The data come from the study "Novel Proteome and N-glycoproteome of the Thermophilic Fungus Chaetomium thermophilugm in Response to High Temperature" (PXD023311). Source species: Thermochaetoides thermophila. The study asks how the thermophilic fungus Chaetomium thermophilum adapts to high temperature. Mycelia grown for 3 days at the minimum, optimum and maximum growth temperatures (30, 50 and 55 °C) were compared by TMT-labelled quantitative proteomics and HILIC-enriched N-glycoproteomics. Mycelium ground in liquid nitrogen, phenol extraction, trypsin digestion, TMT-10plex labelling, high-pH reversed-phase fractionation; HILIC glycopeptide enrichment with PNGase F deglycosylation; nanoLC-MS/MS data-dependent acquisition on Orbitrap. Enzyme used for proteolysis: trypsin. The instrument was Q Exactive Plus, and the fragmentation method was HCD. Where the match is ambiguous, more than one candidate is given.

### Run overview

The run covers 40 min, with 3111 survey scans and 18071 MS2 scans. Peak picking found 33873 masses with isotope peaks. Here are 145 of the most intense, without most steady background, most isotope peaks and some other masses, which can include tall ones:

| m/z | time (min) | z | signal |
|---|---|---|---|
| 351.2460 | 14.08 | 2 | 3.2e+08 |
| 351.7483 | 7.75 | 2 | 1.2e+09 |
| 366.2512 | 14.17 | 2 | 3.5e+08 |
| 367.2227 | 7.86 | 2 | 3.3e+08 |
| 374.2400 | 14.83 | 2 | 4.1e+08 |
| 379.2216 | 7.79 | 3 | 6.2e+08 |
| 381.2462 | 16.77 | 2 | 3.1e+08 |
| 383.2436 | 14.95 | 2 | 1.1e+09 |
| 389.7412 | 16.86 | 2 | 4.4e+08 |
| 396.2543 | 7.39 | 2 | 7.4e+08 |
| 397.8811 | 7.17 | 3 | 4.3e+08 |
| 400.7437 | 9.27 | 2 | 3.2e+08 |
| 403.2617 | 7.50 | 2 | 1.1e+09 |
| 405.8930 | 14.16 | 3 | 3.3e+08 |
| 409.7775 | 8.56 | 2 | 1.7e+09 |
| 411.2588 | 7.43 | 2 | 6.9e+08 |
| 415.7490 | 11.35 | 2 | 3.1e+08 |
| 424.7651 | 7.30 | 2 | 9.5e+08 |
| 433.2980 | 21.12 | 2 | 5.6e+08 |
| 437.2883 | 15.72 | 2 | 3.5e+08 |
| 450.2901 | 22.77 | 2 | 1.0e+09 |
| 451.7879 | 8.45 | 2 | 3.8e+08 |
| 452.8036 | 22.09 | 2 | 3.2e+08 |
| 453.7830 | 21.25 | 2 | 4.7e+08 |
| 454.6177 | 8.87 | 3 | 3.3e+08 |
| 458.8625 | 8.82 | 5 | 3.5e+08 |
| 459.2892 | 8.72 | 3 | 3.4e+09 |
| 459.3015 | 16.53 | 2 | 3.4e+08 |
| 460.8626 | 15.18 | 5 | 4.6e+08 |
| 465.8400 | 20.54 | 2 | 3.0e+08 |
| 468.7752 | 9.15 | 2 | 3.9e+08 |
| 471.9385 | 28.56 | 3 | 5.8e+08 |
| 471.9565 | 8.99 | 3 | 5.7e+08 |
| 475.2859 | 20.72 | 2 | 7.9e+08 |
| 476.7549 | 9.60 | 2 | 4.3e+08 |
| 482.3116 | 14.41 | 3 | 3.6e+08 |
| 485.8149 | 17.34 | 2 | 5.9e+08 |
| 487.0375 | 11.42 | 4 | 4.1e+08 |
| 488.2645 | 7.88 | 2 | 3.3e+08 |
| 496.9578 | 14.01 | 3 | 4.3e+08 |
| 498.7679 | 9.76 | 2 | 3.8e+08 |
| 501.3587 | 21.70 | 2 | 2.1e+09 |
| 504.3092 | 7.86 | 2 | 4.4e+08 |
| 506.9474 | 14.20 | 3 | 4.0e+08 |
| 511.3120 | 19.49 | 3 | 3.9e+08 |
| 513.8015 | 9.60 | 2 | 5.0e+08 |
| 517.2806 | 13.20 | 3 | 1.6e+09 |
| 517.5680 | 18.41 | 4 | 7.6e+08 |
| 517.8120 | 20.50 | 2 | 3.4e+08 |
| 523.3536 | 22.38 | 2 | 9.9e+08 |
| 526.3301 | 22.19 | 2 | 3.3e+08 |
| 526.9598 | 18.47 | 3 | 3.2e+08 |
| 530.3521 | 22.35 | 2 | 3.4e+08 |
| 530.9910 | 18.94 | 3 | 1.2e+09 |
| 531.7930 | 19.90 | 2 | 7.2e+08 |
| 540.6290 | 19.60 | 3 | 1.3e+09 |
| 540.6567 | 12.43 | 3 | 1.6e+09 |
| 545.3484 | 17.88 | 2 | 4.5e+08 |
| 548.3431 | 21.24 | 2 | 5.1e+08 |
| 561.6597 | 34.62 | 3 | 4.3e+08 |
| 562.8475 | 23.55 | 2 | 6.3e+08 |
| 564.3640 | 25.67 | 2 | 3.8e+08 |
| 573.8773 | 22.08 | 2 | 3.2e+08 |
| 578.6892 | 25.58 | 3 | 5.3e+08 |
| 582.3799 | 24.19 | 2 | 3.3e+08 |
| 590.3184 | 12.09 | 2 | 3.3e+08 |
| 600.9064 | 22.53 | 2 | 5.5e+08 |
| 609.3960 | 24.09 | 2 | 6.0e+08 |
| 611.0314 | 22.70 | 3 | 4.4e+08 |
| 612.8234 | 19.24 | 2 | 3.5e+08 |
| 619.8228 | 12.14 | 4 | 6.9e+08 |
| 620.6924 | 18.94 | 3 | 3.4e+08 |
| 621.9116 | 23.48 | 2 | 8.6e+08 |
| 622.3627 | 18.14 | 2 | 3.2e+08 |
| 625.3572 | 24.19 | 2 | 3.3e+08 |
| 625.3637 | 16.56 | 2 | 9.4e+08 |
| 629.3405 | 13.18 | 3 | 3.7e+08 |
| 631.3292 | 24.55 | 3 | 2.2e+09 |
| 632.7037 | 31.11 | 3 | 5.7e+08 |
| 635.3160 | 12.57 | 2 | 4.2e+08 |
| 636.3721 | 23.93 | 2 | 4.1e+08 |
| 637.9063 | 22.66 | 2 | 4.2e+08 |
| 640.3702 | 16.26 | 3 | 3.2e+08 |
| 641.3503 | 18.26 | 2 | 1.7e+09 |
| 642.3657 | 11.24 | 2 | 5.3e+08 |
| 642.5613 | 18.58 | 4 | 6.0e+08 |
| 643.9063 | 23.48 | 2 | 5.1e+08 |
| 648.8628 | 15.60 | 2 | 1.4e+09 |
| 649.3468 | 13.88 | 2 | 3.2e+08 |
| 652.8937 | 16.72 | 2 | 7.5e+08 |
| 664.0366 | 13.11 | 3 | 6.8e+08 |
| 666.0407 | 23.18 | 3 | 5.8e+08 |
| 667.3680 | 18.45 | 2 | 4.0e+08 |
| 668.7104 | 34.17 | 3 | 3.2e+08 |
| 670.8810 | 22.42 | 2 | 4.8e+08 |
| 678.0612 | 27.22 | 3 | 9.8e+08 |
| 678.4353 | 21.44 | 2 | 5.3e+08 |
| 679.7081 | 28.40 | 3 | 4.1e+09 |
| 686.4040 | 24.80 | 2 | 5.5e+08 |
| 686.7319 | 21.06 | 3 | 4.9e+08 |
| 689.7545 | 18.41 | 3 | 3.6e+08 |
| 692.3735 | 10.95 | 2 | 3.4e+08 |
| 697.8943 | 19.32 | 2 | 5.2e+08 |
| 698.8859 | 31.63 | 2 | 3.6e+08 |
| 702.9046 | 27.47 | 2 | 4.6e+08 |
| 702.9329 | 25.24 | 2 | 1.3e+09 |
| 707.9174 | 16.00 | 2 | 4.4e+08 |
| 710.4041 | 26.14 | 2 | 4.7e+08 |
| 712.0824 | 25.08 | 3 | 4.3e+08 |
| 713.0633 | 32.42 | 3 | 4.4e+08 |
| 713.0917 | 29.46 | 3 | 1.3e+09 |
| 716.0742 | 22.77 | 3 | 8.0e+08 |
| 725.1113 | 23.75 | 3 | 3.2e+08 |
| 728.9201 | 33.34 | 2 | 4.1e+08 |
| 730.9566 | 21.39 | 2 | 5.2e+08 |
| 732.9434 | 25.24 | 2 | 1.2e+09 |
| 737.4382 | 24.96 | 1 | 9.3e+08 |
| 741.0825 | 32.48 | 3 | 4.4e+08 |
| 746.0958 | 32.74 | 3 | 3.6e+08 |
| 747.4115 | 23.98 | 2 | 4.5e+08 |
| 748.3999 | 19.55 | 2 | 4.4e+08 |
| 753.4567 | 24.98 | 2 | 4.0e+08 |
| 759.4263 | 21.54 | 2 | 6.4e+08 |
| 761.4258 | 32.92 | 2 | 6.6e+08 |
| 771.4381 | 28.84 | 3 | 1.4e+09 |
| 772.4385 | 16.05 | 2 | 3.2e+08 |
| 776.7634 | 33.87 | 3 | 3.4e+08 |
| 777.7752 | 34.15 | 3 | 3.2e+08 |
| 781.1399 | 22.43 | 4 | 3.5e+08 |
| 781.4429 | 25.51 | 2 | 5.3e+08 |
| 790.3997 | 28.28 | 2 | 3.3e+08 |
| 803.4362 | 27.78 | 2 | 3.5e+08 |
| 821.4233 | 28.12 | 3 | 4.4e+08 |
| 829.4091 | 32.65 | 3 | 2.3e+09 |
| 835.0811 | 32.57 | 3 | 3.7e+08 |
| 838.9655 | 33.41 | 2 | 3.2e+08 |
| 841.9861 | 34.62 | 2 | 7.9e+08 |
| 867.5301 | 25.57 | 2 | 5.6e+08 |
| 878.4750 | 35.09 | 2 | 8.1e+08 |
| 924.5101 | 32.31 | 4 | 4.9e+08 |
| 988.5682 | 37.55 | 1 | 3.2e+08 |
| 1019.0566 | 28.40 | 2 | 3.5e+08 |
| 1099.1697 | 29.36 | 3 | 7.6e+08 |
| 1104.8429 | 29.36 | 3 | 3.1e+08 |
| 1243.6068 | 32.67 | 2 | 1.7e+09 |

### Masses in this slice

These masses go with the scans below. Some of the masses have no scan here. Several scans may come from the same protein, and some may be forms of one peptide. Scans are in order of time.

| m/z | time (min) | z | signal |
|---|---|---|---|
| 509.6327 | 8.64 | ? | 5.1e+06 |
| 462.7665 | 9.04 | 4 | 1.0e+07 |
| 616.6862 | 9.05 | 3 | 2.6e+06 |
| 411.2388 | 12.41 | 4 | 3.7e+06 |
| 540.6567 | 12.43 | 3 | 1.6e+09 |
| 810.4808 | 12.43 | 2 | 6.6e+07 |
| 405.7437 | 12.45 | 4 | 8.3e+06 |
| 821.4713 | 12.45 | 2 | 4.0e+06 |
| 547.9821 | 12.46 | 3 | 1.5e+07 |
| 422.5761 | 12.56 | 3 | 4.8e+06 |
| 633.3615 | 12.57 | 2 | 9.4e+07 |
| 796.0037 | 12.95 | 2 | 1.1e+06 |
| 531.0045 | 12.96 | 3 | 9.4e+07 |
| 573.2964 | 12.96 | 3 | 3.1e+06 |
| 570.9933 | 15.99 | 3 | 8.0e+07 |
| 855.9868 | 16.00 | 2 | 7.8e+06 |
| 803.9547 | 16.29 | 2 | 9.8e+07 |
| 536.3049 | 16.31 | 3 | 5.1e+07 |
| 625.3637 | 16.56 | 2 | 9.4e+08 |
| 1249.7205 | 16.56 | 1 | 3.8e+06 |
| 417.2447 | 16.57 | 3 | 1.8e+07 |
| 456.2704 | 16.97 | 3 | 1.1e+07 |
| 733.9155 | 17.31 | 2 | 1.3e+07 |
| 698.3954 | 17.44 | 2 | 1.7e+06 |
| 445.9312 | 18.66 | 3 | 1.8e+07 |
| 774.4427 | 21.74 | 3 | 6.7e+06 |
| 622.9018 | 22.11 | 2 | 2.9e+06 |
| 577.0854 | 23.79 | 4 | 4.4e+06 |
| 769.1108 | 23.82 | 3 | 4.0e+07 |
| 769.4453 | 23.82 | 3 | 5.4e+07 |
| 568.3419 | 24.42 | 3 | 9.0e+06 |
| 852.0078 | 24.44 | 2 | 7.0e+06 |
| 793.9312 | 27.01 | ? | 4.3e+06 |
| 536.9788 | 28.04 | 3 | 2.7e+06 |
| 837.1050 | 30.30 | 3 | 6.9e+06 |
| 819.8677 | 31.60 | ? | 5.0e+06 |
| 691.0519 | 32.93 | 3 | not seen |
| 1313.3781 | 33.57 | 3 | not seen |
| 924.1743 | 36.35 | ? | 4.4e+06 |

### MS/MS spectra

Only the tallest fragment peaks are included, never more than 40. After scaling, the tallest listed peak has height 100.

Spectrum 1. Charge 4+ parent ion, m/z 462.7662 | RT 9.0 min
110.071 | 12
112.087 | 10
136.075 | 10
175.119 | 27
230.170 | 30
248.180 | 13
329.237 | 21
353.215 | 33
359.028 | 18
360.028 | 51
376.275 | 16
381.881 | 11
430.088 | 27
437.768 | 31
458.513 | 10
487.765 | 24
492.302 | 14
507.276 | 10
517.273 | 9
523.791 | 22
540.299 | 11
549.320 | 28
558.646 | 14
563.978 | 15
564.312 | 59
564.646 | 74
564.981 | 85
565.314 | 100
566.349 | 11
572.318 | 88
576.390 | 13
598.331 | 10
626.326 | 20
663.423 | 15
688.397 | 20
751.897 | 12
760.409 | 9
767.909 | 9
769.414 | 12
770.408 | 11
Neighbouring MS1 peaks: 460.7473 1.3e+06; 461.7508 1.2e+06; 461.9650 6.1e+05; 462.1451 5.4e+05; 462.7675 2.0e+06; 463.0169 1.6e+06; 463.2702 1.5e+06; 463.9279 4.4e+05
Best hit: (tmt)-VYGRPGDK(tmt)GPTSR (highly likely)
Source protein: Amidohydrolase-related domain-containing protein (CTHT_0019320, G0S318, Chaetomium thermophilum)
Assignments:
y9^2	572.318
b4^2	353.215
y6^2	437.768
cleaved tag	230.170
b3	549.320
y1	175.119
b7^2	487.765
y8^2	523.791
b1	329.237
b4-NH3	688.397
b2	492.302
b12^3	558.646
y12-NH3^2	751.897
y9^3	381.881
immonium R-NH3	112.087
precursor-NH3^4	458.513
immonium Y	136.075
y12^3	507.276
y5	517.273
y12^2	760.409

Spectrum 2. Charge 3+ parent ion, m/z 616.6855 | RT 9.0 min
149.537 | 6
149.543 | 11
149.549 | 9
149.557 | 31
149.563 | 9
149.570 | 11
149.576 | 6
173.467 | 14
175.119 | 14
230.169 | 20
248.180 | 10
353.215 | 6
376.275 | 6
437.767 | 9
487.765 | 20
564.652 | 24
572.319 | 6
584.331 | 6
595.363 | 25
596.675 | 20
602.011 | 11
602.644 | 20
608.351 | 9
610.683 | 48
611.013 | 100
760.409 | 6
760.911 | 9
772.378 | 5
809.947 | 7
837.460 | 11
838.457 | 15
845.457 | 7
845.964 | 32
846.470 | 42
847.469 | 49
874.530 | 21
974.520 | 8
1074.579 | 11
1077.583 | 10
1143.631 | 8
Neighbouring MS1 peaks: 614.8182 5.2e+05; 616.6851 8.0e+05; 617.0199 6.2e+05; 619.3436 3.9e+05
Best hit: (tmt)-VYGRPGDK(tmt)GPTSR (about even)
Source protein: Amidohydrolase-related domain-containing protein (CTHT_0019320, G0S318, Chaetomium thermophilum), if the peptide is right
Assignments:
precursor-NH3^3	611.013
precursor-H2O^3	610.683
y6	874.530
b7^2	487.765
cleaved tag	230.169
y1	175.119
b12^2	837.460
y6^2	437.767
y12^2 13C	760.911
b7	974.520
y9	1143.631
b4^2	353.215
y12^2	760.409
y9^2	572.319

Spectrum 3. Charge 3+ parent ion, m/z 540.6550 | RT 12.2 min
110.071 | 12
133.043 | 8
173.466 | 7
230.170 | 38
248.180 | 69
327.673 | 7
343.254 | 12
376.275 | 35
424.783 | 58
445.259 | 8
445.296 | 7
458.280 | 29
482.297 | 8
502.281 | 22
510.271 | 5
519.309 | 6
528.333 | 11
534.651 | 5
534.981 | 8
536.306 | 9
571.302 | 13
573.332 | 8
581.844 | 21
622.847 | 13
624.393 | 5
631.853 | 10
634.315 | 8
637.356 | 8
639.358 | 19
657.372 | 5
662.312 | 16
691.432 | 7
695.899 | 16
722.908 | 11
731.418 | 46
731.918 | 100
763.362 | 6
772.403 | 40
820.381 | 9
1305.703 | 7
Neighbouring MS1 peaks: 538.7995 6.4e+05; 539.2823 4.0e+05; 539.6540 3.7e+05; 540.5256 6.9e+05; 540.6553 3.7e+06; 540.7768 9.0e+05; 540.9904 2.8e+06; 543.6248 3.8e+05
Best hit: (tmt)-LDQADK(tmt)DK(tmt) (almost certain)
Source protein: Heat shock protein 70-like protein (CTHT_0007430, G0RYP6, Chaetomium thermophilum)
Assignments:
y3^2	424.783
b5	772.403
cleaved tag	230.170
y1	376.275
b2	458.280
y6^2	581.844
y7^2	639.358
b7^2	622.847
b1	343.254
y6-NH3^2	573.332
precursor-NH3^3	534.981
y4^2	482.297
b4	657.372
precursor-H2O^3	534.651

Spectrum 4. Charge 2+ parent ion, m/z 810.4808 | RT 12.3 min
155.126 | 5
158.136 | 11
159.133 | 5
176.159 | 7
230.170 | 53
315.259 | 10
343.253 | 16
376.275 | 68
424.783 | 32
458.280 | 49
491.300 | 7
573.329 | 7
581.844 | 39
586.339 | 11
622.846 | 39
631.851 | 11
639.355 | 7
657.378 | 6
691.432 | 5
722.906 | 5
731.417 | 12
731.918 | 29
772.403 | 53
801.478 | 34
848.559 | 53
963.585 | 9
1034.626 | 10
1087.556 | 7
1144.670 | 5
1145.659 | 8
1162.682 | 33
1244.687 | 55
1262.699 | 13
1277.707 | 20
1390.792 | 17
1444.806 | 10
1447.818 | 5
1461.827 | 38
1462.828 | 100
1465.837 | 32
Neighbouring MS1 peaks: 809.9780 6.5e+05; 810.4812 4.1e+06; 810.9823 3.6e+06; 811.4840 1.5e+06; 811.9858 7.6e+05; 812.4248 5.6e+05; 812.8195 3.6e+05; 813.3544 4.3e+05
The same neutral mass as scan 3, in a different charge state and at about the same time. Recurring here: scan 3's b1, b2, b4, b5, b7^2, y1, y6^2 and y7^2.
Best hit: (tmt)-LDQADK(tmt)DK(tmt) (almost certain)
Source protein: Heat shock protein 70-like protein (CTHT_0007430, G0RYP6, Chaetomium thermophilum)
Assignments:
y1	376.275
b7	1244.687
y3	848.559
b5	772.403
cleaved tag	230.170
b2	458.280
b7^2	622.846
y6^2	581.844
precursor-H2O^2	801.478
y6	1162.682
y7	1277.707
b1	343.253
b3	586.339
y5	1034.626
a1	315.259
y4	963.585
y6-NH3	1145.659
y2	491.300
y7^2	639.355
y6-NH3^2	573.329
b4	657.378
y6-H2O	1144.670

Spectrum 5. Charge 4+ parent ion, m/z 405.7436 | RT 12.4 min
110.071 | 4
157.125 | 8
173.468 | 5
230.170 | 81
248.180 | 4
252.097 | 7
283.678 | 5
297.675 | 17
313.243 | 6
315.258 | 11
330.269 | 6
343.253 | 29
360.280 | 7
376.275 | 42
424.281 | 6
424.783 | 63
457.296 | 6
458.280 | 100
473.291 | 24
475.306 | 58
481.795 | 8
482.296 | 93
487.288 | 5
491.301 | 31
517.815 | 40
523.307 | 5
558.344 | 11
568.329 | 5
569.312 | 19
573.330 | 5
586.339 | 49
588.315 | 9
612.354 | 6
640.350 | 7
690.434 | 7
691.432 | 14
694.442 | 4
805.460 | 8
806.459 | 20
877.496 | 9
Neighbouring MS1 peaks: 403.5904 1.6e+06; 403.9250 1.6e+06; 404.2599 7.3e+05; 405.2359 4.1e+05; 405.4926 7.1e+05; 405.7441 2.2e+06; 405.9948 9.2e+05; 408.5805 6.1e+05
The same neutral mass as scan 4, in a different charge state and at about the same time. Shared peaks include scan 4's b1, b2, b3, y1 and y2.
Best hit: (tmt)-LDQADK(tmt)DK(tmt) (almost certain)
Source protein: Heat shock protein 70-like protein (CTHT_0007430, G0RYP6, Chaetomium thermophilum)
Assignments:
b2	458.280
y4^2	482.296
cleaved tag	230.170
y3^2	424.783
b3	586.339
y1	376.275
y5^2	517.815
y2	491.301
b1	343.253
y2-H2O	473.291
b3-NH3	569.312
a1	315.258
a3	558.344
internal DK(tmt)D	588.315
b4-NH3	640.350
y6-NH3^2	573.330
b3-H2O	568.329

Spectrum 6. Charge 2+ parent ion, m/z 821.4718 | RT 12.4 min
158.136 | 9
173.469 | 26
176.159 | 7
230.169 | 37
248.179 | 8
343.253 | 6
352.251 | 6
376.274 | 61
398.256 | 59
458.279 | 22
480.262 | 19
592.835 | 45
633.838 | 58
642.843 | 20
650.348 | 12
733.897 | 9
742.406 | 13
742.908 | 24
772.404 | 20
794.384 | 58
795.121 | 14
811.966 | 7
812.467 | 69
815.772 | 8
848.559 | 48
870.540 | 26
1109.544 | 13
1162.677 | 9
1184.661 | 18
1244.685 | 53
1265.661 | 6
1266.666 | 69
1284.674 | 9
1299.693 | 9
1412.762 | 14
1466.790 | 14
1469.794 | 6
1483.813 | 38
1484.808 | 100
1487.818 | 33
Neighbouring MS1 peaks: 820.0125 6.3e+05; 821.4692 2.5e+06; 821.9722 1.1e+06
Compared with scan 4, this peptide measures about 21.98 Da heavier. Shared peaks include that scan's b1, b2, y1 and y3. Moved by the same mass, divided by the ion's charge: scan 4's b5 to 794.384, b7 to 1266.666, b7^2 to 633.838, y6 to 1184.661, y6^2 to 592.835.
Best hit: (tmt)-LDQADK(tmt)DK(tmt) and a sodium ion in place of a proton (+21.982 Da), position not fixed by the fragments (highly likely)
Source protein: Heat shock protein 70-like protein (CTHT_0007430, G0RYP6, Chaetomium thermophilum)
Assignments:
b7	1266.666
precursor-H2O^2	812.467
y1	376.274
b5	794.384
b7^2	633.838
y3	848.559
y6^2	592.835
cleaved tag	230.169
b2	458.279
y6	1184.661
y7^2	650.348
y7	1299.693
b1	343.253

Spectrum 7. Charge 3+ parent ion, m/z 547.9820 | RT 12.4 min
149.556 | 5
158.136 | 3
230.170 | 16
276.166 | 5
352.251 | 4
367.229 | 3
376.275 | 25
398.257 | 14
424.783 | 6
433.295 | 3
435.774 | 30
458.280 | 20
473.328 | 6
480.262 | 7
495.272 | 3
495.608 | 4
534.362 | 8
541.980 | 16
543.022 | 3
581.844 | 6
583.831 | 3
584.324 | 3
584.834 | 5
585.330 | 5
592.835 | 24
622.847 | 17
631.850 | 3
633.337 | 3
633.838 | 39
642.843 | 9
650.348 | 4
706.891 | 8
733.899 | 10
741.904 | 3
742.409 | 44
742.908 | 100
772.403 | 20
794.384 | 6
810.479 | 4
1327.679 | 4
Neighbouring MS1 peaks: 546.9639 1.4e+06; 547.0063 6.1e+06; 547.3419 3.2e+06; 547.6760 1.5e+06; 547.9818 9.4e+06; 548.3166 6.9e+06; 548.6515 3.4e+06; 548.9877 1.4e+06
Same neutral mass as scan 6, in a different charge state and at about the same time. Shared peaks include scan 6's b2, b5, b7^2, y1, y6^2 and y7^2.
Best hit: (tmt)-LDQADK(tmt)DK(tmt) and a sodium ion in place of a proton (+21.982 Da), position not fixed by the fragments (highly likely)
Source protein: Heat shock protein 70-like protein (CTHT_0007430, G0RYP6, Chaetomium thermophilum)
Assignments:
b7^2	633.838
y1	376.275
y6^2	592.835
b2	458.280
cleaved tag	230.170
precursor-H2O^3	541.980
b5	794.384
y3^2	424.783
y7^2	650.348
y6-H2O^2	583.831
y6-NH3^2	584.324

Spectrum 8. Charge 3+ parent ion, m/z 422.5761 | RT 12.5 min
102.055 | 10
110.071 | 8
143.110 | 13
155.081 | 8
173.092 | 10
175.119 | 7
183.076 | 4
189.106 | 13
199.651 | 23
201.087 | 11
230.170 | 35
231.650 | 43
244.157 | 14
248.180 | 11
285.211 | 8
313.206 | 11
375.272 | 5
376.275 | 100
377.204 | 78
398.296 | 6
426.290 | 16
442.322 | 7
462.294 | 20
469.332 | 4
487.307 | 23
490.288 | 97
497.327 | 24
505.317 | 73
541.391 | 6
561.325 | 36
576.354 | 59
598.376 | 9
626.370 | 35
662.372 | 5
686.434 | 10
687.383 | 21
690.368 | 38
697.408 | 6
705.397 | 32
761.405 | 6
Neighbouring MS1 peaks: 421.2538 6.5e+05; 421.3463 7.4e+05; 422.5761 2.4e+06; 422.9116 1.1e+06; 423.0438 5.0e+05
Best hit: (tmt)-M(ox)IAEAEK(tmt) (almost certain)
Source protein: Heat shock protein 70-like protein (CTHT_0007430, G0RYP6, Chaetomium thermophilum)
Assignments:
y1	376.275
b2	490.288
b1	377.204
y2	505.317
y3	576.354
b4	690.368
b3	561.325
cleaved tag	230.170
b4-CH4SO	626.370
y4	705.397
b3-CH4SO	497.327
y2-H2O	487.307
y4-H2O	687.383
a2	462.294
b2-CH4SO	426.290
y2-H2O^2	244.157
internal AE	201.087
internal AE-CO	173.092
immonium E	102.055
b5	761.405
b5-CH4SO	697.408
a4	662.372
internal AE-H2O	183.076

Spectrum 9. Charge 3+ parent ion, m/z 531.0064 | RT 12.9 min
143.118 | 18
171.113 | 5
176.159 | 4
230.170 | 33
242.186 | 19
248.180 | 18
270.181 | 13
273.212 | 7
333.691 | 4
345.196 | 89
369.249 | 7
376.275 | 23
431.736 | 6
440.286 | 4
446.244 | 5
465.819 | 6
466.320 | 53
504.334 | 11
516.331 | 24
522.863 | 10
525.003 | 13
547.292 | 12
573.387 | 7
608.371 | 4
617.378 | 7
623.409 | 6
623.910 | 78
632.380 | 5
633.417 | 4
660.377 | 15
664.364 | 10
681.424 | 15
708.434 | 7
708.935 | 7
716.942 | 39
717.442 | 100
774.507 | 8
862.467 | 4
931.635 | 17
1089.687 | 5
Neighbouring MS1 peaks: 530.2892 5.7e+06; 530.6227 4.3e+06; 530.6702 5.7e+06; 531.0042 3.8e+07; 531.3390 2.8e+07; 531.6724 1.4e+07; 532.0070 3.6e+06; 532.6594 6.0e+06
Best hit: (tmt)-N(deam)TTIPTK(tmt)K(tmt) (almost certain)
Source protein: Heat shock protein 70-like protein (CTHT_0007430, G0RYP6, Chaetomium thermophilum)
Assignments:
b1	345.196
y7^2	623.910
y4^2	466.320
cleaved tag	230.170
y1	376.275
y4	931.635
b4	660.377
precursor-H2O^3	525.003
b3	547.292
y5^2	522.863
y6^2	573.387
a4	632.380
b2	446.244
b7^2	608.371

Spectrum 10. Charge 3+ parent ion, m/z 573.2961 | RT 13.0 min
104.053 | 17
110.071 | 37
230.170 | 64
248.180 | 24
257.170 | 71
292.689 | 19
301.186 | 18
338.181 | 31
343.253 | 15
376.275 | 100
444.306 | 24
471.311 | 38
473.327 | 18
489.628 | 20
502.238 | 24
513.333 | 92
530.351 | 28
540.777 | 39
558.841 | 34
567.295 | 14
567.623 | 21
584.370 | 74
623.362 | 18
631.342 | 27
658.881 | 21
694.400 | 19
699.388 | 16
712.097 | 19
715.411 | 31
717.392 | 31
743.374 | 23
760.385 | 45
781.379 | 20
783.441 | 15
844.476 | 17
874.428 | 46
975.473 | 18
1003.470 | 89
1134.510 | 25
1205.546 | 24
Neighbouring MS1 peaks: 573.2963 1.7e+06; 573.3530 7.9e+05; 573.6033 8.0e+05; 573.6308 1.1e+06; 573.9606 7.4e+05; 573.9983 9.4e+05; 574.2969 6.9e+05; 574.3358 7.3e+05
Best hit: (tmt)-LQC(cam)ENEMAHK(tmt) (almost certain)
Source protein: J domain-containing protein (CTHT_0001630, G0RZ42, Chaetomium thermophilum)
Assignments:
y1	376.275
y2	513.333
b6	1003.470
y3	584.370
y2^2	257.170
cleaved tag	230.170
b5	874.428
b4	760.385
b2	471.311
immonium H	110.071
y4	715.411
b3	631.342
b7	1134.510
b8	1205.546
precursor-NH3^3	567.623
y3^2	292.689
a6	975.473
immonium M	104.053
b1	343.253
precursor-H2O^3	567.295

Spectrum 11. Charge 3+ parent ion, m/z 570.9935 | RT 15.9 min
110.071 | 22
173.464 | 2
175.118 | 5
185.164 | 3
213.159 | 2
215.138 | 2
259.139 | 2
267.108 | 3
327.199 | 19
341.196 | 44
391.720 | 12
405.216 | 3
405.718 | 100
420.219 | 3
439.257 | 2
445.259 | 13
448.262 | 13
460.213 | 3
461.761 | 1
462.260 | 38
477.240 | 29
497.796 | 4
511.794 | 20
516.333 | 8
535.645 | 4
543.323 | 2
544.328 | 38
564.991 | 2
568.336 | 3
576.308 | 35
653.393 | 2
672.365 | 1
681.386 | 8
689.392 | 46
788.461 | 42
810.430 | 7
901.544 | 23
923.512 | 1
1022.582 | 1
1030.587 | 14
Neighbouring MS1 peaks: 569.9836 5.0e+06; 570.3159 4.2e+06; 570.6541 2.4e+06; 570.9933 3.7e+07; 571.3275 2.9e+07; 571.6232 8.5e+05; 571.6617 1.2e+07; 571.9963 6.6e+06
Best hit: (tmt)-SQVHEIVLVGGSTR (almost certain)
Source protein: Heat shock protein 70-like protein (CTHT_0007430, G0RYP6, Chaetomium thermophilum)
Assignments:
b5^2	405.718
y7	689.392
b4^2	341.196
y8	788.461
b3	544.328
b6^2	462.260
y6	576.308
y5	477.240
y9	901.544
immonium H	110.071
b7^2	511.794
internal LVGG	327.199
y10	1030.587
b2	445.259
b4	681.386
a3	516.333
b5	810.430
y1	175.118
y5-NH3	460.213
internal HE	267.108
b8^2	568.336
y4	420.219
internal IV-CO	185.164
internal IV	213.159
precursor-H2O^3	564.991
y2-NH3	259.139
a4	653.393
b7	1022.582
b6	923.512
y7-NH3	672.365

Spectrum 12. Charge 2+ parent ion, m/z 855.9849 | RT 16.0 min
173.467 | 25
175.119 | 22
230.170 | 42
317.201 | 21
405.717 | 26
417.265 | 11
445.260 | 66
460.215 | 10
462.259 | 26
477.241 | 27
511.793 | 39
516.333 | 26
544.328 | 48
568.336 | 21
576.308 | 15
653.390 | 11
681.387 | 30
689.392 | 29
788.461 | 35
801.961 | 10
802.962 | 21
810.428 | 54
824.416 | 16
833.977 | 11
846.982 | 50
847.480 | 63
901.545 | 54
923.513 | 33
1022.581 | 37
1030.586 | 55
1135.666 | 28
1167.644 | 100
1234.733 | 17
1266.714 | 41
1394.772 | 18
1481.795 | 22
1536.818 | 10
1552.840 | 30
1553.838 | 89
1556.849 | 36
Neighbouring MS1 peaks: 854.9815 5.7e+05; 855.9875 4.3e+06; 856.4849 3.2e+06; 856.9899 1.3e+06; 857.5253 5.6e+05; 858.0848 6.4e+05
Same neutral mass as scan 11, at another charge and at about the same time. Recurring here: that scan's b8^2, y1, y5, y6, y7, y8, y9 and y10.
Best hit: (tmt)-SQVHEIVLVGGSTR (almost certain)
Source protein: Heat shock protein 70-like protein (CTHT_0007430, G0RYP6, Chaetomium thermophilum)
Assignments:
y11	1167.644
b2	445.260
precursor-NH3^2	847.480
y10	1030.586
b5	810.428
y9	901.545
precursor-H2O^2	846.982
b3	544.328
cleaved tag	230.170
y12	1266.714
b7^2	511.793
b7	1022.581
y8	788.461
b6	923.513
b4	681.387
y7	689.392
b8	1135.666
y5	477.241
a3	516.333
y1	175.119
b1	317.201
b8^2	568.336
y13	1394.772
b9	1234.733
y6	576.308
a4	653.390
a2	417.265
y5-NH3	460.215

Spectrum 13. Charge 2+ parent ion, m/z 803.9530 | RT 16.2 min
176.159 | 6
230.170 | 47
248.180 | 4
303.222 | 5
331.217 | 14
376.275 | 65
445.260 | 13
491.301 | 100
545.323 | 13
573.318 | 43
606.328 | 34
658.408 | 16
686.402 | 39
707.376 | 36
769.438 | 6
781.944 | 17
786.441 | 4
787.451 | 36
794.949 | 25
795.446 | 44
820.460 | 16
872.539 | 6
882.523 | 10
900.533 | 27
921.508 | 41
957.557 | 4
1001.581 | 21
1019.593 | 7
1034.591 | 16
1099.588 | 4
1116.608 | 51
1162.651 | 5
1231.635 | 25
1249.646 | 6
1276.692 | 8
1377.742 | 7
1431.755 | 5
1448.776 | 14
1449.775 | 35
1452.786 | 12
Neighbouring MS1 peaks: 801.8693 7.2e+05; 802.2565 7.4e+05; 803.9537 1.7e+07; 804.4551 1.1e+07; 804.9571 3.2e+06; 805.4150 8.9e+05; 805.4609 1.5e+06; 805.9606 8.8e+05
Best hit: (tmt)-TNQITITN(deam)DK(tmt) (almost certain)
Source protein: Heat shock protein 70-like protein (CTHT_0007430, G0RYP6, Chaetomium thermophilum)
Assignments:
y2	491.301
y1	376.275
b8	1116.608
cleaved tag	230.170
precursor-NH3^2	795.446
b3	573.318
y6	921.508
b4	686.402
b5	787.451
y4	707.376
y3	606.328
b6	900.533
b9	1231.635
precursor-H2O^2	794.949
b7	1001.581
a4	658.408
y7	1034.591
y5	820.460
b1	331.217
b2	445.260
a3	545.323
b6-H2O	882.523
y9	1276.692
a6	872.539
b5-H2O	769.438
y8	1162.651
a1	303.222
b8-NH3	1099.588

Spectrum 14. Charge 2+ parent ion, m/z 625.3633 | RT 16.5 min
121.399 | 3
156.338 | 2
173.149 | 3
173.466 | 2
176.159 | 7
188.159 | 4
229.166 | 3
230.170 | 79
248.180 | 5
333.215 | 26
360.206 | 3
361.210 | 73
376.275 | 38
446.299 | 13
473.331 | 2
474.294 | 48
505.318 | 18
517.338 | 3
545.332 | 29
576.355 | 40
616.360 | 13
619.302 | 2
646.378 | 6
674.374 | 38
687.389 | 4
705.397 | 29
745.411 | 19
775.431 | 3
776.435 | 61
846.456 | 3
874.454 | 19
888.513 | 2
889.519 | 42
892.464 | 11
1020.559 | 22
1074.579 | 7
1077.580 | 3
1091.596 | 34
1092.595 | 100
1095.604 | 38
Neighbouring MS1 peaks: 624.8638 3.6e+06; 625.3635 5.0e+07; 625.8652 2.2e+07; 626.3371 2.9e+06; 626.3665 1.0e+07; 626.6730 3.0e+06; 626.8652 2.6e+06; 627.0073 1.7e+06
Compared with scan 8, this peptide measures about 15.99 Da lighter. The peaks in common include scan 8's y1, y2, y3 and y4. Moved by the same mass: that scan's b1 to 361.210, b2 to 474.294, b3 to 545.332, b4 to 674.374, b5 to 745.411.
Best hit: (tmt)-MIAEAEK(tmt) (almost certain)
Source protein: Heat shock protein 70-like protein (CTHT_0007430, G0RYP6, Chaetomium thermophilum)
Assignments:
cleaved tag	230.170
b1	361.210
y5	776.435
b2	474.294
y6	889.519
y3	576.355
y1	376.275
b4	674.374
y4	705.397
b3	545.332
a1	333.215
b6	874.454
b5	745.411
y2	505.318
a2	446.299
precursor-H2O^2	616.360
a4	646.378
y4-H2O	687.389
a6	846.456
a3	517.338

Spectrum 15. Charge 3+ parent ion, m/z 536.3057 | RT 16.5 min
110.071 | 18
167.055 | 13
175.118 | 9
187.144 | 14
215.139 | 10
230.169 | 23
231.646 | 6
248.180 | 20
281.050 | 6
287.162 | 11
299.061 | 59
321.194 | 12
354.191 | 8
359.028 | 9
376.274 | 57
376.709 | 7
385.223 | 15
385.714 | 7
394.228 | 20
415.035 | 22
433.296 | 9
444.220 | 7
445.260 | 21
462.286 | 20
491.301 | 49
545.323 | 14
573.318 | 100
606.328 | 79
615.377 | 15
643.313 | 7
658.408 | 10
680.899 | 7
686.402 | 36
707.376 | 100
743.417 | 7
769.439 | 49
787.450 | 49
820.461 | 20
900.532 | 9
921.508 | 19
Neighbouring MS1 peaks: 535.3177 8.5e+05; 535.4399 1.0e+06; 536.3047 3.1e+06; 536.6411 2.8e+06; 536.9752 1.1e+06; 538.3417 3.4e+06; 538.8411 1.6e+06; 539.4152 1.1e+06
The same neutral mass as scan 13, in a different charge state and at about the same time. Recurring here: scan 13's b5, b6, y1, y2, y3, y4, y5 and y6.
Best hit: (tmt)-TNQITITN(deam)DK(tmt) (almost certain)
Source protein: Heat shock protein 70-like protein (CTHT_0007430, G0RYP6, Chaetomium thermophilum)
Assignments:
b3	573.318
y4	707.376
y3	606.328
y1	376.274
b5	787.450
y2	491.301
b5-H2O	769.439
b4	686.402
cleaved tag	230.169
b2	445.260
y5	820.461
y6	921.508
a3	545.323
internal IT-CO	187.144
internal IT	215.139
a4	658.408
b6	900.532
y4^2	354.191

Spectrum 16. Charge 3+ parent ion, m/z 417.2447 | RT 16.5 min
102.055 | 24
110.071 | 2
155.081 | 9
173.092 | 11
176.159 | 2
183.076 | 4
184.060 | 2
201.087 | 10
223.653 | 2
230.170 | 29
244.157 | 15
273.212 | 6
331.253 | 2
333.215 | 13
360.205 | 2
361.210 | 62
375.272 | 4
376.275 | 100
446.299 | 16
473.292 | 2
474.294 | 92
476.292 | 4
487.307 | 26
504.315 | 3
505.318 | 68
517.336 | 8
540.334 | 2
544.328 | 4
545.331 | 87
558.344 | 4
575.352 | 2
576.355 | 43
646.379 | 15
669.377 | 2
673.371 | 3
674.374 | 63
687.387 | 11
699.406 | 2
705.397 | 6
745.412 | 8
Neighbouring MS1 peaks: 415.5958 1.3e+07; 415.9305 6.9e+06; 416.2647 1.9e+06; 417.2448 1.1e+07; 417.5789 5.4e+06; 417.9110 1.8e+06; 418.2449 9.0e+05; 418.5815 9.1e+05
The same neutral mass as scan 14, in a different charge state and at about the same time. Shared peaks include that scan's b2, b3, b4, b5, y1, y2, y3 and y4.
Best hit: (tmt)-MIAEAEK(tmt) (almost certain)
Source protein: Heat shock protein 70-like protein (CTHT_0007430, G0RYP6, Chaetomium thermophilum)
Assignments:
y1	376.275
b2	474.294
b3	545.331
y2	505.318
b4	674.374
b1	361.210
y3	576.355
cleaved tag	230.170
y2-H2O	487.307
immonium E	102.055
a2	446.299
a4	646.379
y2-H2O^2	244.157
a1	333.215
internal AE-CO	173.092
y4-H2O	687.387
internal AE	201.087
a3	517.336
b5	745.412
y4	705.397
internal AE-H2O	183.076
y3-H2O	558.344

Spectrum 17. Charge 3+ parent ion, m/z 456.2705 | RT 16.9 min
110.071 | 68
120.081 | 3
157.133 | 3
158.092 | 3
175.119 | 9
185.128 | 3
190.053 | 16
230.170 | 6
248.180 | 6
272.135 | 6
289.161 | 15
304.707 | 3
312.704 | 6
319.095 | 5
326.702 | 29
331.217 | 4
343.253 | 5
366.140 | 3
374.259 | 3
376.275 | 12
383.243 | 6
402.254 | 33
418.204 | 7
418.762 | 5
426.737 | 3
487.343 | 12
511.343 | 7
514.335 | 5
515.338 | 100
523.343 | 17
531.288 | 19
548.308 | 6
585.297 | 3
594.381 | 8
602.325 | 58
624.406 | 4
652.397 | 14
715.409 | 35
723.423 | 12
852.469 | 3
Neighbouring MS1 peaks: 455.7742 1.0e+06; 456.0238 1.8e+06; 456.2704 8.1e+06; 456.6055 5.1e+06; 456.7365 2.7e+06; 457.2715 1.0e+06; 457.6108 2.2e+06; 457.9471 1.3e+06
Best hit: (tmt)-TALHLAIENR (almost certain)
Source protein: Ring finger-like protein (CTHT_0045280, G0S9C0, Chaetomium thermophilum)
Assignments:
b3	515.338
immonium H	110.071
y5	602.325
y6	715.409
b2	402.254
b4^2	326.702
y4	531.288
y2	289.161
b4	652.397
a3	487.343
y1	175.119
y3	418.204
cleaved tag	230.170
b5^2	383.243
y2-NH3	272.135
b6^2	418.762
a4	624.406
b1	331.217
a2	374.259
internal AL	185.128
y5-NH3	585.297
internal AL-CO	157.133
y7	852.469
y7^2	426.737
y1-NH3	158.092

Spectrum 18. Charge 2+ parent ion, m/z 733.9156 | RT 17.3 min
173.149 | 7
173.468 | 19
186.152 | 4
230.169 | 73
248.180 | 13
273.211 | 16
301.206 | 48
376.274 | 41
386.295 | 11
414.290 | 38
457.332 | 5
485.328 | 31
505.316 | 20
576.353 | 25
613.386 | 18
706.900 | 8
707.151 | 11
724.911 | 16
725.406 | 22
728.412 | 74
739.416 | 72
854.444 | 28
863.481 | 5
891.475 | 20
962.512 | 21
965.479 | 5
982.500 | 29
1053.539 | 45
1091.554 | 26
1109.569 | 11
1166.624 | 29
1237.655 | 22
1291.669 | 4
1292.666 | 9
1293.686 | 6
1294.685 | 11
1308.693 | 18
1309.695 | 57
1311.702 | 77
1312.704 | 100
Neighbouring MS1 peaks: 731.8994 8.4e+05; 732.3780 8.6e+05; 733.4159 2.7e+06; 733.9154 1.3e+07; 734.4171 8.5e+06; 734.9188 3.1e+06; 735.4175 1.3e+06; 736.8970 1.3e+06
Best hit: (tmt)-ALAQDYAEK(tmt) (almost certain)
Source protein: Hexaprenyl pyrophosphate synthetase-like protein (CTHT_0016730, G0S2C3, Chaetomium thermophilum)
Assignments:
b5	728.412
cleaved tag	230.169
y4	739.416
b1	301.206
y7	1053.539
y1	376.274
b2	414.290
b3	485.328
y6	982.500
y8	1166.624
y5	854.444
b8	1091.554
y3	576.353
precursor-NH3^2	725.406
b7	962.512
y2	505.316
b6	891.475
b4	613.386
precursor-H2O^2	724.911
a1	273.211
a2	386.295
a3	457.332
y6-NH3	965.479
a6	863.481

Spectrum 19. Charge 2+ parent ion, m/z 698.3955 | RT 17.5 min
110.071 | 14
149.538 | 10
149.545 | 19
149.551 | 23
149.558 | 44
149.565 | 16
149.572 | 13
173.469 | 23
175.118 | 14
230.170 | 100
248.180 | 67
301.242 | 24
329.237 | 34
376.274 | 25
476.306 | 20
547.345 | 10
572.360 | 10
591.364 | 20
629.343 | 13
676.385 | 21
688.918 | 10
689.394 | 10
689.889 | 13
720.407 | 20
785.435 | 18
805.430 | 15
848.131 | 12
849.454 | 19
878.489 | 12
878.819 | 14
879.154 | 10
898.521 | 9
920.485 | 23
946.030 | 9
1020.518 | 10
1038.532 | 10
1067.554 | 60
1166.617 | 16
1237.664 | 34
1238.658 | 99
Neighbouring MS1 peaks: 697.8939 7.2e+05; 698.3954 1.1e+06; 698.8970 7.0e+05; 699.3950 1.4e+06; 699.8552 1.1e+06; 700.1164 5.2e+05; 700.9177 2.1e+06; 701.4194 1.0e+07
Best hit: (tmt)-VFAEESQK(tmt) (almost certain)
Source protein: Vacuolar membrane-associated protein IML1 (CTHT_0033540, G0S5T4, Chaetomium thermophilum)
Assignments:
cleaved tag	230.170
y7	1067.554
b1	329.237
y1	376.274
a1	301.242
y6	920.485
b4	676.385
b2	476.306
y4	720.407
y3	591.364
y5	849.454
b5	805.430
precursor-NH3^2	689.889
b3	547.345
b7	1020.518
precursor-H2O^2	689.394

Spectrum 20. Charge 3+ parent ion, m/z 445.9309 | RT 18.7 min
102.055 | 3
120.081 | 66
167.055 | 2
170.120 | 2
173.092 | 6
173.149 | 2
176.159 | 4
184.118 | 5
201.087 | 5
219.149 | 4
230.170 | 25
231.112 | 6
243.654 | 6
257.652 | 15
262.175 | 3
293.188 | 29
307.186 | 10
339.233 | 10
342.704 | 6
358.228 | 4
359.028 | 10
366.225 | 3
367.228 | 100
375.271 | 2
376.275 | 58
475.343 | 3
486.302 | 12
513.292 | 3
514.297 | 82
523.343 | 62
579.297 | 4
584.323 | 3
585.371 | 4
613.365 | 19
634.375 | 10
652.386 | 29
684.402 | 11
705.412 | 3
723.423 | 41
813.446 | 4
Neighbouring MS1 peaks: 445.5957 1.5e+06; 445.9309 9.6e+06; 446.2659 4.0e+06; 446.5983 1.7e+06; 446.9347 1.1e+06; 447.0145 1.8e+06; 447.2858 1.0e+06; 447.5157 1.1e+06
Best hit: (tmt)-HFVAEFK(tmt) (almost certain)
Source protein: Heat shock protein 70-like protein (CTHT_0007430, G0RYP6, Chaetomium thermophilum)
Assignments:
b1	367.228
b2	514.297
immonium F	120.081
y2	523.343
y1	376.275
y4	723.423
y3	652.386
cleaved tag	230.170
b3	613.365
b2^2	257.652
a2	486.302
b4	684.402
b3^2	307.186
a1	339.233
y3-H2O	634.375
b4^2	342.704
internal AE-CO	173.092
internal AE	201.087
b1^2	184.118
b5	813.446
a3	585.371
immonium E	102.055
y4-H2O	705.412
y2^2	262.175

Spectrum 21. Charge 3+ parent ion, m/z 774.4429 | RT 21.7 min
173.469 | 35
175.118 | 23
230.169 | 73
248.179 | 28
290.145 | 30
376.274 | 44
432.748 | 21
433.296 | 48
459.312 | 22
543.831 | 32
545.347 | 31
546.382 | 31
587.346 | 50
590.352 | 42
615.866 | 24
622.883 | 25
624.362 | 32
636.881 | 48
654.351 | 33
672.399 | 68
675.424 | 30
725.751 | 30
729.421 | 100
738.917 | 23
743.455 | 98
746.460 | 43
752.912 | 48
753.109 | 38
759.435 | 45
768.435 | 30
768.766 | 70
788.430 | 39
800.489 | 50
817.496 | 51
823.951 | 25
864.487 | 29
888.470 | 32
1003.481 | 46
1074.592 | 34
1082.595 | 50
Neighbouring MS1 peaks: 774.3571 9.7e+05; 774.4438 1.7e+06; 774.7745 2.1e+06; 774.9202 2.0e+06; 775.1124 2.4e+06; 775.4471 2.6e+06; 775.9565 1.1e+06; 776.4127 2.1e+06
Best hit: (tmt)-QK(tmt)ELESVANPIMM(ox)K(tmt) (about even); or (tmt)-QK(tmt)ELESVANPIM(ox)MK(tmt) (about even)
The fragments leave the site open.
Source protein: Heat shock protein 70-like protein (CTHT_0007430, G0RYP6, Chaetomium thermophilum)
Assignments (first sequence):
b9^2	729.421
cleaved tag	230.169
precursor-NH3^3	768.766
b8^2	672.399
y5-CH4SO	800.489
b6^2	587.346
b7^2	636.881
y1	376.274
y3-CH4SO	590.352
precursor-CH4SO^3	753.109
y3	654.351
b5^2	543.831
precursor-H2O^3	768.435
y5	864.487
y2-CH4SO	459.312
y5^2	432.748

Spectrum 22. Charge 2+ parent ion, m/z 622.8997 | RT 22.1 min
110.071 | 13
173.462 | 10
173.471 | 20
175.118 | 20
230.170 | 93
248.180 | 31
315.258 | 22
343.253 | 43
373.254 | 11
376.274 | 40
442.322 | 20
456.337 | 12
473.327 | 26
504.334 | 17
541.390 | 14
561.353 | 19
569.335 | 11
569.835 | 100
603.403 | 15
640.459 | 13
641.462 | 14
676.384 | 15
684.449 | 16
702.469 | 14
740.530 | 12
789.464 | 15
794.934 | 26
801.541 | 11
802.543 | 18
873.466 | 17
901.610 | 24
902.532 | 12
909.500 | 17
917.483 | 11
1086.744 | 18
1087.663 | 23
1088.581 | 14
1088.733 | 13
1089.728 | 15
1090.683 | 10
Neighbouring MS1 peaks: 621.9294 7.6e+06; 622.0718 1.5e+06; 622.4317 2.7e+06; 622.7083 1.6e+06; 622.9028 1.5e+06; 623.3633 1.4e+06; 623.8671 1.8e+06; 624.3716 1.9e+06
Best hit: (tmt)-LLIDNAK(tmt) (almost certain)
Source protein: Malic enzyme-like protein (CTHT_0062150, G0SE23, Chaetomium thermophilum)
Assignments:
cleaved tag	230.170
b1	343.253
y1	376.274
a1	315.258
y3	561.353
b4	684.449
y5	789.464
y4	676.384
b2	456.337

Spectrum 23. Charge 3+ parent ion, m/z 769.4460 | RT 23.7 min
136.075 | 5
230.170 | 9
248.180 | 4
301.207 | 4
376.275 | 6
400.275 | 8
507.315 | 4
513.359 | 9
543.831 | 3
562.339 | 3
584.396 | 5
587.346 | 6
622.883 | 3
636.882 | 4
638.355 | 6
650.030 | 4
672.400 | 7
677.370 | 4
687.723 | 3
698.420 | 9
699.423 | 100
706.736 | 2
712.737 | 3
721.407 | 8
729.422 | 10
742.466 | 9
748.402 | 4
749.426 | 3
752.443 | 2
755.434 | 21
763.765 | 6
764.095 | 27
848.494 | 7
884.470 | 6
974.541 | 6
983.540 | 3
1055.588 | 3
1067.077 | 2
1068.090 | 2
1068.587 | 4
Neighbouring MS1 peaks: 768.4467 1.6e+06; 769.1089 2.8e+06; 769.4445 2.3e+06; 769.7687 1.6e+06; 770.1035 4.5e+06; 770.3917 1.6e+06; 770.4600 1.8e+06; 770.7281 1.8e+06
Best hit: (tmt)-QK(tmt)ELESVANPIMMK(tmt) at M+1 (almost certain)
Source protein: Heat shock protein 70-like protein (CTHT_0007430, G0RYP6, Chaetomium thermophilum)
Assignments:
b9^2	729.422
cleaved tag	230.170
y5	848.494
b8^2	672.400
y1	376.275
y3	638.355
b6^2	587.346
b7^2	636.882
y2	507.315
b5^2	543.831

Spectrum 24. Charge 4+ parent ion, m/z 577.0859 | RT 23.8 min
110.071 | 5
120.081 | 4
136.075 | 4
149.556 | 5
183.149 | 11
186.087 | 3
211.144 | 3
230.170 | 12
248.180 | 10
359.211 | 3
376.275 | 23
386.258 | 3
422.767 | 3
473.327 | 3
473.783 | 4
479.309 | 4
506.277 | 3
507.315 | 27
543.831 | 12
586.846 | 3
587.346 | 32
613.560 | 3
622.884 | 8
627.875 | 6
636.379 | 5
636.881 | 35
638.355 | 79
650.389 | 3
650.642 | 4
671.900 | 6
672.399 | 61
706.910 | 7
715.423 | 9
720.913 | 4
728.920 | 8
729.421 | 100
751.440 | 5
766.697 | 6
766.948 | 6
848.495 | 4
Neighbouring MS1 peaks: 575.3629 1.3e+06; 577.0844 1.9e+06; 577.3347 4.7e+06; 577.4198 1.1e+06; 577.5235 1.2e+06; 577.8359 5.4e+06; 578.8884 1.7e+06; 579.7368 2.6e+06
Best hit: (tmt)-QK(tmt)ELESVANPIMMK(tmt) (almost certain)
Source protein: Heat shock protein 70-like protein (CTHT_0007430, G0RYP6, Chaetomium thermophilum)
Assignments:
b9^2	729.421
y3	638.355
b8^2	672.399
b7^2	636.881
b6^2	587.346
y2	507.315
y1	376.275
b5^2	543.831
cleaved tag	230.170
internal PI-CO	183.149
b7-H2O^2	627.875
y4	751.440
y5	848.495
b4^2	479.309
b9-NH3^2	720.913
internal PI	211.144
b3^2	422.767
internal AN	186.087

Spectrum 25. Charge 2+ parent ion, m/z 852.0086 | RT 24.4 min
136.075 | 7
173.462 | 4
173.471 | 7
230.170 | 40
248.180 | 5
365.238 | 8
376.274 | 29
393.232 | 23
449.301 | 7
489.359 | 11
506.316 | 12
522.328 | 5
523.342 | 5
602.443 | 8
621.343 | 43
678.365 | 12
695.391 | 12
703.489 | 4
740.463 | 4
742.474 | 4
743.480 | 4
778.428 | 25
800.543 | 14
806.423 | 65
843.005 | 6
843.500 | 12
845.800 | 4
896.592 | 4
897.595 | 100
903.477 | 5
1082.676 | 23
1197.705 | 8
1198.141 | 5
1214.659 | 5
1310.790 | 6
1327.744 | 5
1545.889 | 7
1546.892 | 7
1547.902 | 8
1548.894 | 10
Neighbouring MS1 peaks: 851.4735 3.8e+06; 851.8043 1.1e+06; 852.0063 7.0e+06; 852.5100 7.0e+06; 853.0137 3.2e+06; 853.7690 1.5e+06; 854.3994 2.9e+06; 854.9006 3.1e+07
Best hit: (tmt)-YIDGQPPTLIK(tmt) (almost certain)
Source protein: Amidohydrolase-related domain-containing protein (CTHT_0019320, G0S318, Chaetomium thermophilum)
Assignments:
y6	897.595
b5	806.423
b3	621.343
cleaved tag	230.170
y1	376.274
a5	778.428
y8	1082.676
b1	393.232
y5	800.543
b2	506.316
b4	678.365
precursor-NH3^2	843.500
y2	489.359
a1	365.238
y3	602.443
y9	1197.705
immonium Y	136.075
y6^2	449.301
y10	1310.790
precursor-H2O^2	843.005
b10	1327.744
internal PPTLI	522.328
b9	1214.659
b6	903.477
y4	703.489

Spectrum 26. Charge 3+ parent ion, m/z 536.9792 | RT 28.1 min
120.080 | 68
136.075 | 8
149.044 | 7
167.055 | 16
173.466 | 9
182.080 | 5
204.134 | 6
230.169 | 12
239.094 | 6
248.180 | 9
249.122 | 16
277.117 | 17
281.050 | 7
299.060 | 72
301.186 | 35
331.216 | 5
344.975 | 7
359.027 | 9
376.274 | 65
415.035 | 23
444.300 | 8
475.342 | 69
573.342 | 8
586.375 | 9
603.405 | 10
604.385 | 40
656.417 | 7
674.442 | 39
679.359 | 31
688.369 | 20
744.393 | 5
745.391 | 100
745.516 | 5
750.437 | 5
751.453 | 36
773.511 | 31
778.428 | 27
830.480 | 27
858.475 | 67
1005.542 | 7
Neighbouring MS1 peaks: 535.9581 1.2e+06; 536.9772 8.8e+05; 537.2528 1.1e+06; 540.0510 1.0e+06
Best hit: (tmt)-TIEDGIFEVK(tmt) (almost certain)
Source protein: Heat shock protein 70-like protein (CTHT_0007430, G0RYP6, Chaetomium thermophilum)
Assignments:
b5	745.391
y2	475.342
immonium F	120.080
b6	858.475
y1	376.274
y3	604.385
y4	751.453
a6	830.480
b4	688.369
internal FE	277.117
internal FE-CO	249.122
cleaved tag	230.169
y3-H2O	586.375
b3	573.342
b2	444.300
b7	1005.542
b1	331.216

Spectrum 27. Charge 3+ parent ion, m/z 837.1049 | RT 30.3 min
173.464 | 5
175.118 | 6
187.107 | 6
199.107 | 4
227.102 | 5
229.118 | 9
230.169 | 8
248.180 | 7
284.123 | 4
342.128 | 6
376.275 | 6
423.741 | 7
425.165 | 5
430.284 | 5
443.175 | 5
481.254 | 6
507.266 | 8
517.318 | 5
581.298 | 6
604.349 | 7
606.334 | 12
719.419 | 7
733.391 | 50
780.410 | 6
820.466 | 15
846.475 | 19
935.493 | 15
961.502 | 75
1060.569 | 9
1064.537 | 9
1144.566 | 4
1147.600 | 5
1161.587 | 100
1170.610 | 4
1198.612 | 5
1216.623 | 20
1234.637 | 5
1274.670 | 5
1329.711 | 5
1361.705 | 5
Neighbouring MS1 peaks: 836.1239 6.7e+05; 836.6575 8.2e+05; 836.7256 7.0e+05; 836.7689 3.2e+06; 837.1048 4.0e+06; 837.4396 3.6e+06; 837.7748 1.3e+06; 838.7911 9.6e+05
Best hit: (tmt)-TVSSEIDVSSLPEDTIVFNAR at M+1 (almost certain)
Source protein: Amidohydrolase-related domain-containing protein (CTHT_0019320, G0S318, Chaetomium thermophilum)
Assignments:
y10	1161.587
b7	961.502
b5	733.391
b10-H2O	1216.623
b6	846.475
y7	820.466
y8	935.493
y5	606.334
internal ID	229.118
y9	1064.537
b8	1060.569
cleaved tag	230.169
y4	507.266
y6	719.419
b4	604.349
internal VS	187.107
internal PED	342.128
y10^2	581.298
y1	175.118
b10	1234.637
internal PE	227.102
b3	517.318
y12	1361.705
b9	1147.600
b11-H2O	1329.711
internal PEDT	443.175
b2	430.284
y11	1274.670
internal PE-CO	199.107
y10-NH3	1144.566

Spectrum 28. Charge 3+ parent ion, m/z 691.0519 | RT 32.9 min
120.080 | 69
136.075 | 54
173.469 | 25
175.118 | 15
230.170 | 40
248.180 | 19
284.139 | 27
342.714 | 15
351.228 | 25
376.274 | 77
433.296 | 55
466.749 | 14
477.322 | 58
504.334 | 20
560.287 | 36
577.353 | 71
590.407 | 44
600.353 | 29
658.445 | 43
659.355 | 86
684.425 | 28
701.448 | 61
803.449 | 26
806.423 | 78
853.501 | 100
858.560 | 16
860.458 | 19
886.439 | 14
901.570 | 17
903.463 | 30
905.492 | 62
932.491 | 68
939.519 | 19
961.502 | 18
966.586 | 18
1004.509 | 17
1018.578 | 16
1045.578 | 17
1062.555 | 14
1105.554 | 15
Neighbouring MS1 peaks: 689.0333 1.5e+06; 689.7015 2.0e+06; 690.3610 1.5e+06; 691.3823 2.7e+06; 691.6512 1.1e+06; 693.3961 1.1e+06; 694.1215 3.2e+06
Best hit: (tmt)-VFTPEEISSM(diox)VLTK(tmt) (highly likely)
Source protein: Heat shock protein 70-like protein (CTHT_0007430, G0RYP6, Chaetomium thermophilum)
Assignments:
y1	376.274
b3	577.353
immonium F	120.080
b6	932.491
y2	477.322
y3	590.407
cleaved tag	230.170
b5	803.449
b7	1045.578

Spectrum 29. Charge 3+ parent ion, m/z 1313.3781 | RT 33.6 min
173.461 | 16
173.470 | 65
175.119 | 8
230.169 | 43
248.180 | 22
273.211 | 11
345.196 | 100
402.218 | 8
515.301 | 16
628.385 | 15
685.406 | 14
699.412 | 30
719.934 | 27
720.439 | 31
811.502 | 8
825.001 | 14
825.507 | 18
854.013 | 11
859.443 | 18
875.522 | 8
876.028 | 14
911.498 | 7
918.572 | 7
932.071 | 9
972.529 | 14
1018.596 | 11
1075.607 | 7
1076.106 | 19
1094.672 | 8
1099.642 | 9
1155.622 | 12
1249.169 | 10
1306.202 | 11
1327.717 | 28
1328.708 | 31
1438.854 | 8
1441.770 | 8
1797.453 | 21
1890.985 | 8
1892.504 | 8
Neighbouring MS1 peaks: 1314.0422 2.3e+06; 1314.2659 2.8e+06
Best hit: (tmt)-N(deam)GLLGPELGK(tmt)PITIGDDC(cam)WIGGGAIIC(cam)PGVTIGR at M+2 (highly likely)
Source protein: Acetyltransferase-like protein (CTHT_0049340, G0SB91, Chaetomium thermophilum)
Assignments:
b1	345.196
cleaved tag	230.169
b10^2 13C	720.439
y7	699.412
y14	1327.717
b10^2	719.934
b17^2 13C	1076.106
y8	859.443
b12^2 13C	825.507
b3	515.301
b4	628.385
b13^2 13C	876.028
b5	685.406
b12^2	825.001
y9	972.529
b18^2	1155.622
b14^2	932.071
b10	1438.854
b13^2	875.522
y1	175.119
b2	402.218
b7	911.498
b17^2	1075.607

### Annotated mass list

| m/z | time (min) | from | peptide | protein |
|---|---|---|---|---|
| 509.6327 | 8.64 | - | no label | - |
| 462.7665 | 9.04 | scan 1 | (tmt)-VYGRPGDK(tmt)GPTSR | Amidohydrolase-related domain-containing protein (G0S318) |
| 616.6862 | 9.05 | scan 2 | (tmt)-VYGRPGDK(tmt)GPTSR (only a guess) | Amidohydrolase-related domain-containing protein (G0S318), if the peptide is right |
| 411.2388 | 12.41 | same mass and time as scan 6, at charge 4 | (tmt)-LDQADK(tmt)DK(tmt), carrying a sodium ion in place of a proton (+21.982 Da) at an undetermined site | Heat shock protein 70-like protein (G0RYP6) |
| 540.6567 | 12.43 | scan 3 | (tmt)-LDQADK(tmt)DK(tmt) | Heat shock protein 70-like protein (G0RYP6) |
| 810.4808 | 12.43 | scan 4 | (tmt)-LDQADK(tmt)DK(tmt) | Heat shock protein 70-like protein (G0RYP6) |
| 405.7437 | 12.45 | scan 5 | (tmt)-LDQADK(tmt)DK(tmt) | Heat shock protein 70-like protein (G0RYP6) |
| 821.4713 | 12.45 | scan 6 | (tmt)-LDQADK(tmt)DK(tmt) plus a sodium ion in place of a proton (+21.982 Da), site not determined | Heat shock protein 70-like protein (G0RYP6) |
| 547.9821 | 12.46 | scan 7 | (tmt)-LDQADK(tmt)DK(tmt) plus a sodium ion in place of a proton (+21.982 Da), site not determined | Heat shock protein 70-like protein (G0RYP6) |
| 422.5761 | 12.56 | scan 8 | (tmt)-M(ox)IAEAEK(tmt) | Heat shock protein 70-like protein (G0RYP6) |
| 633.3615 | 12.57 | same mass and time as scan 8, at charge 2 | (tmt)-M(ox)IAEAEK(tmt) | Heat shock protein 70-like protein (G0RYP6) |
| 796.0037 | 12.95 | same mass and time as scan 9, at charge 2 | (tmt)-N(deam)TTIPTK(tmt)K(tmt) | Heat shock protein 70-like protein (G0RYP6) |
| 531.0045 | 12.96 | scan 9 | (tmt)-N(deam)TTIPTK(tmt)K(tmt) | Heat shock protein 70-like protein (G0RYP6) |
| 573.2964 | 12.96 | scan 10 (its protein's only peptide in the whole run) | (tmt)-LQC(cam)ENEMAHK(tmt) | J domain-containing protein (G0RZ42) (rests on one peptide) |
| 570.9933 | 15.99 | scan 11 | (tmt)-SQVHEIVLVGGSTR | Heat shock protein 70-like protein (G0RYP6) |
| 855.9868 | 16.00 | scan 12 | (tmt)-SQVHEIVLVGGSTR | Heat shock protein 70-like protein (G0RYP6) |
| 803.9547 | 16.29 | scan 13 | (tmt)-TNQITITN(deam)DK(tmt) | Heat shock protein 70-like protein (G0RYP6) |
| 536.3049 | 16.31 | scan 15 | (tmt)-TNQITITN(deam)DK(tmt) | Heat shock protein 70-like protein (G0RYP6) |
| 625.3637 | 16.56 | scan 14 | (tmt)-MIAEAEK(tmt) | Heat shock protein 70-like protein (G0RYP6) |
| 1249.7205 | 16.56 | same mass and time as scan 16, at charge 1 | (tmt)-MIAEAEK(tmt) | Heat shock protein 70-like protein (G0RYP6) |
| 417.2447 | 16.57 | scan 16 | (tmt)-MIAEAEK(tmt) | Heat shock protein 70-like protein (G0RYP6) |
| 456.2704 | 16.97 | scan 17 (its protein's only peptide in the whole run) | (tmt)-TALHLAIENR | Ring finger-like protein (G0S9C0) (rests on one peptide) |
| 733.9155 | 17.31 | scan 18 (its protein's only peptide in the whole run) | (tmt)-ALAQDYAEK(tmt) | Hexaprenyl pyrophosphate synthetase-like protein (G0S2C3) (rests on one peptide) |
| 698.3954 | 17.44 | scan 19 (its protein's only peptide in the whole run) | (tmt)-VFAEESQK(tmt) | Vacuolar membrane-associated protein IML1 (G0S5T4) (rests on one peptide) |
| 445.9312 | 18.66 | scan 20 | (tmt)-HFVAEFK(tmt) | Heat shock protein 70-like protein (G0RYP6) |
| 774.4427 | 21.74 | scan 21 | (tmt)-QK(tmt)ELESVANPIMM(ox)K(tmt) (site uncertain) | Heat shock protein 70-like protein (G0RYP6) |
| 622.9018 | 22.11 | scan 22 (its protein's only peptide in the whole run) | (tmt)-LLIDNAK(tmt) | Malic enzyme-like protein (G0SE23) (rests on one peptide) |
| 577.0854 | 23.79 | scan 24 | (tmt)-QK(tmt)ELESVANPIMMK(tmt) | Heat shock protein 70-like protein (G0RYP6) |
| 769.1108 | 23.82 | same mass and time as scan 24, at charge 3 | (tmt)-QK(tmt)ELESVANPIMMK(tmt) | Heat shock protein 70-like protein (G0RYP6) |
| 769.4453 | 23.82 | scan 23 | (tmt)-QK(tmt)ELESVANPIMMK(tmt) at M+1 | Heat shock protein 70-like protein (G0RYP6) |
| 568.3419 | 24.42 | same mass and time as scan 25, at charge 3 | (tmt)-YIDGQPPTLIK(tmt) | Amidohydrolase-related domain-containing protein (G0S318) |
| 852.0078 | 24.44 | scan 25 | (tmt)-YIDGQPPTLIK(tmt) | Amidohydrolase-related domain-containing protein (G0S318) |
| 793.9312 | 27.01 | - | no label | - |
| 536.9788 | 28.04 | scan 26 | (tmt)-TIEDGIFEVK(tmt) | Heat shock protein 70-like protein (G0RYP6) |
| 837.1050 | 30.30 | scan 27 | (tmt)-TVSSEIDVSSLPEDTIVFNAR at M+1 | Amidohydrolase-related domain-containing protein (G0S318) |
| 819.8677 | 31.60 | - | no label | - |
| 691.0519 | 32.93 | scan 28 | (tmt)-VFTPEEISSM(diox)VLTK(tmt) | Heat shock protein 70-like protein (G0RYP6) |
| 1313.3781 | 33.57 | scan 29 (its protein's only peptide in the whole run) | (tmt)-N(deam)GLLGPELGK(tmt)PITIGDDC(cam)WIGGGAIIC(cam)PGVTIGR at M+2 | Acetyltransferase-like protein (G0SB91) (rests on one peptide) |
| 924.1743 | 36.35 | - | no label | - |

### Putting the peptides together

- Scans 1, 25 and 27: 3 peptides of Amidohydrolase-related domain-containing protein (CTHT_0019320, G0S318, Chaetomium thermophilum). These scans cover residues 112-122, 162-182 and 303-315 of its 984 residues. Scan 2 may belong here too.
- Scans 3, 4, 5, 6, 7, 8, 9, 11, 12, 13, 14, 15, 16, 20, 21, 23, 24, 26 and 28: 9 peptides of Heat shock protein 70-like protein (CTHT_0007430, G0RYP6, Chaetomium thermophilum). These scans cover residues 111-124, 209-218, 238-244, 327-340, 416-423, 497-506, 517-523, 561-568 and 595-608 of its 649 residues.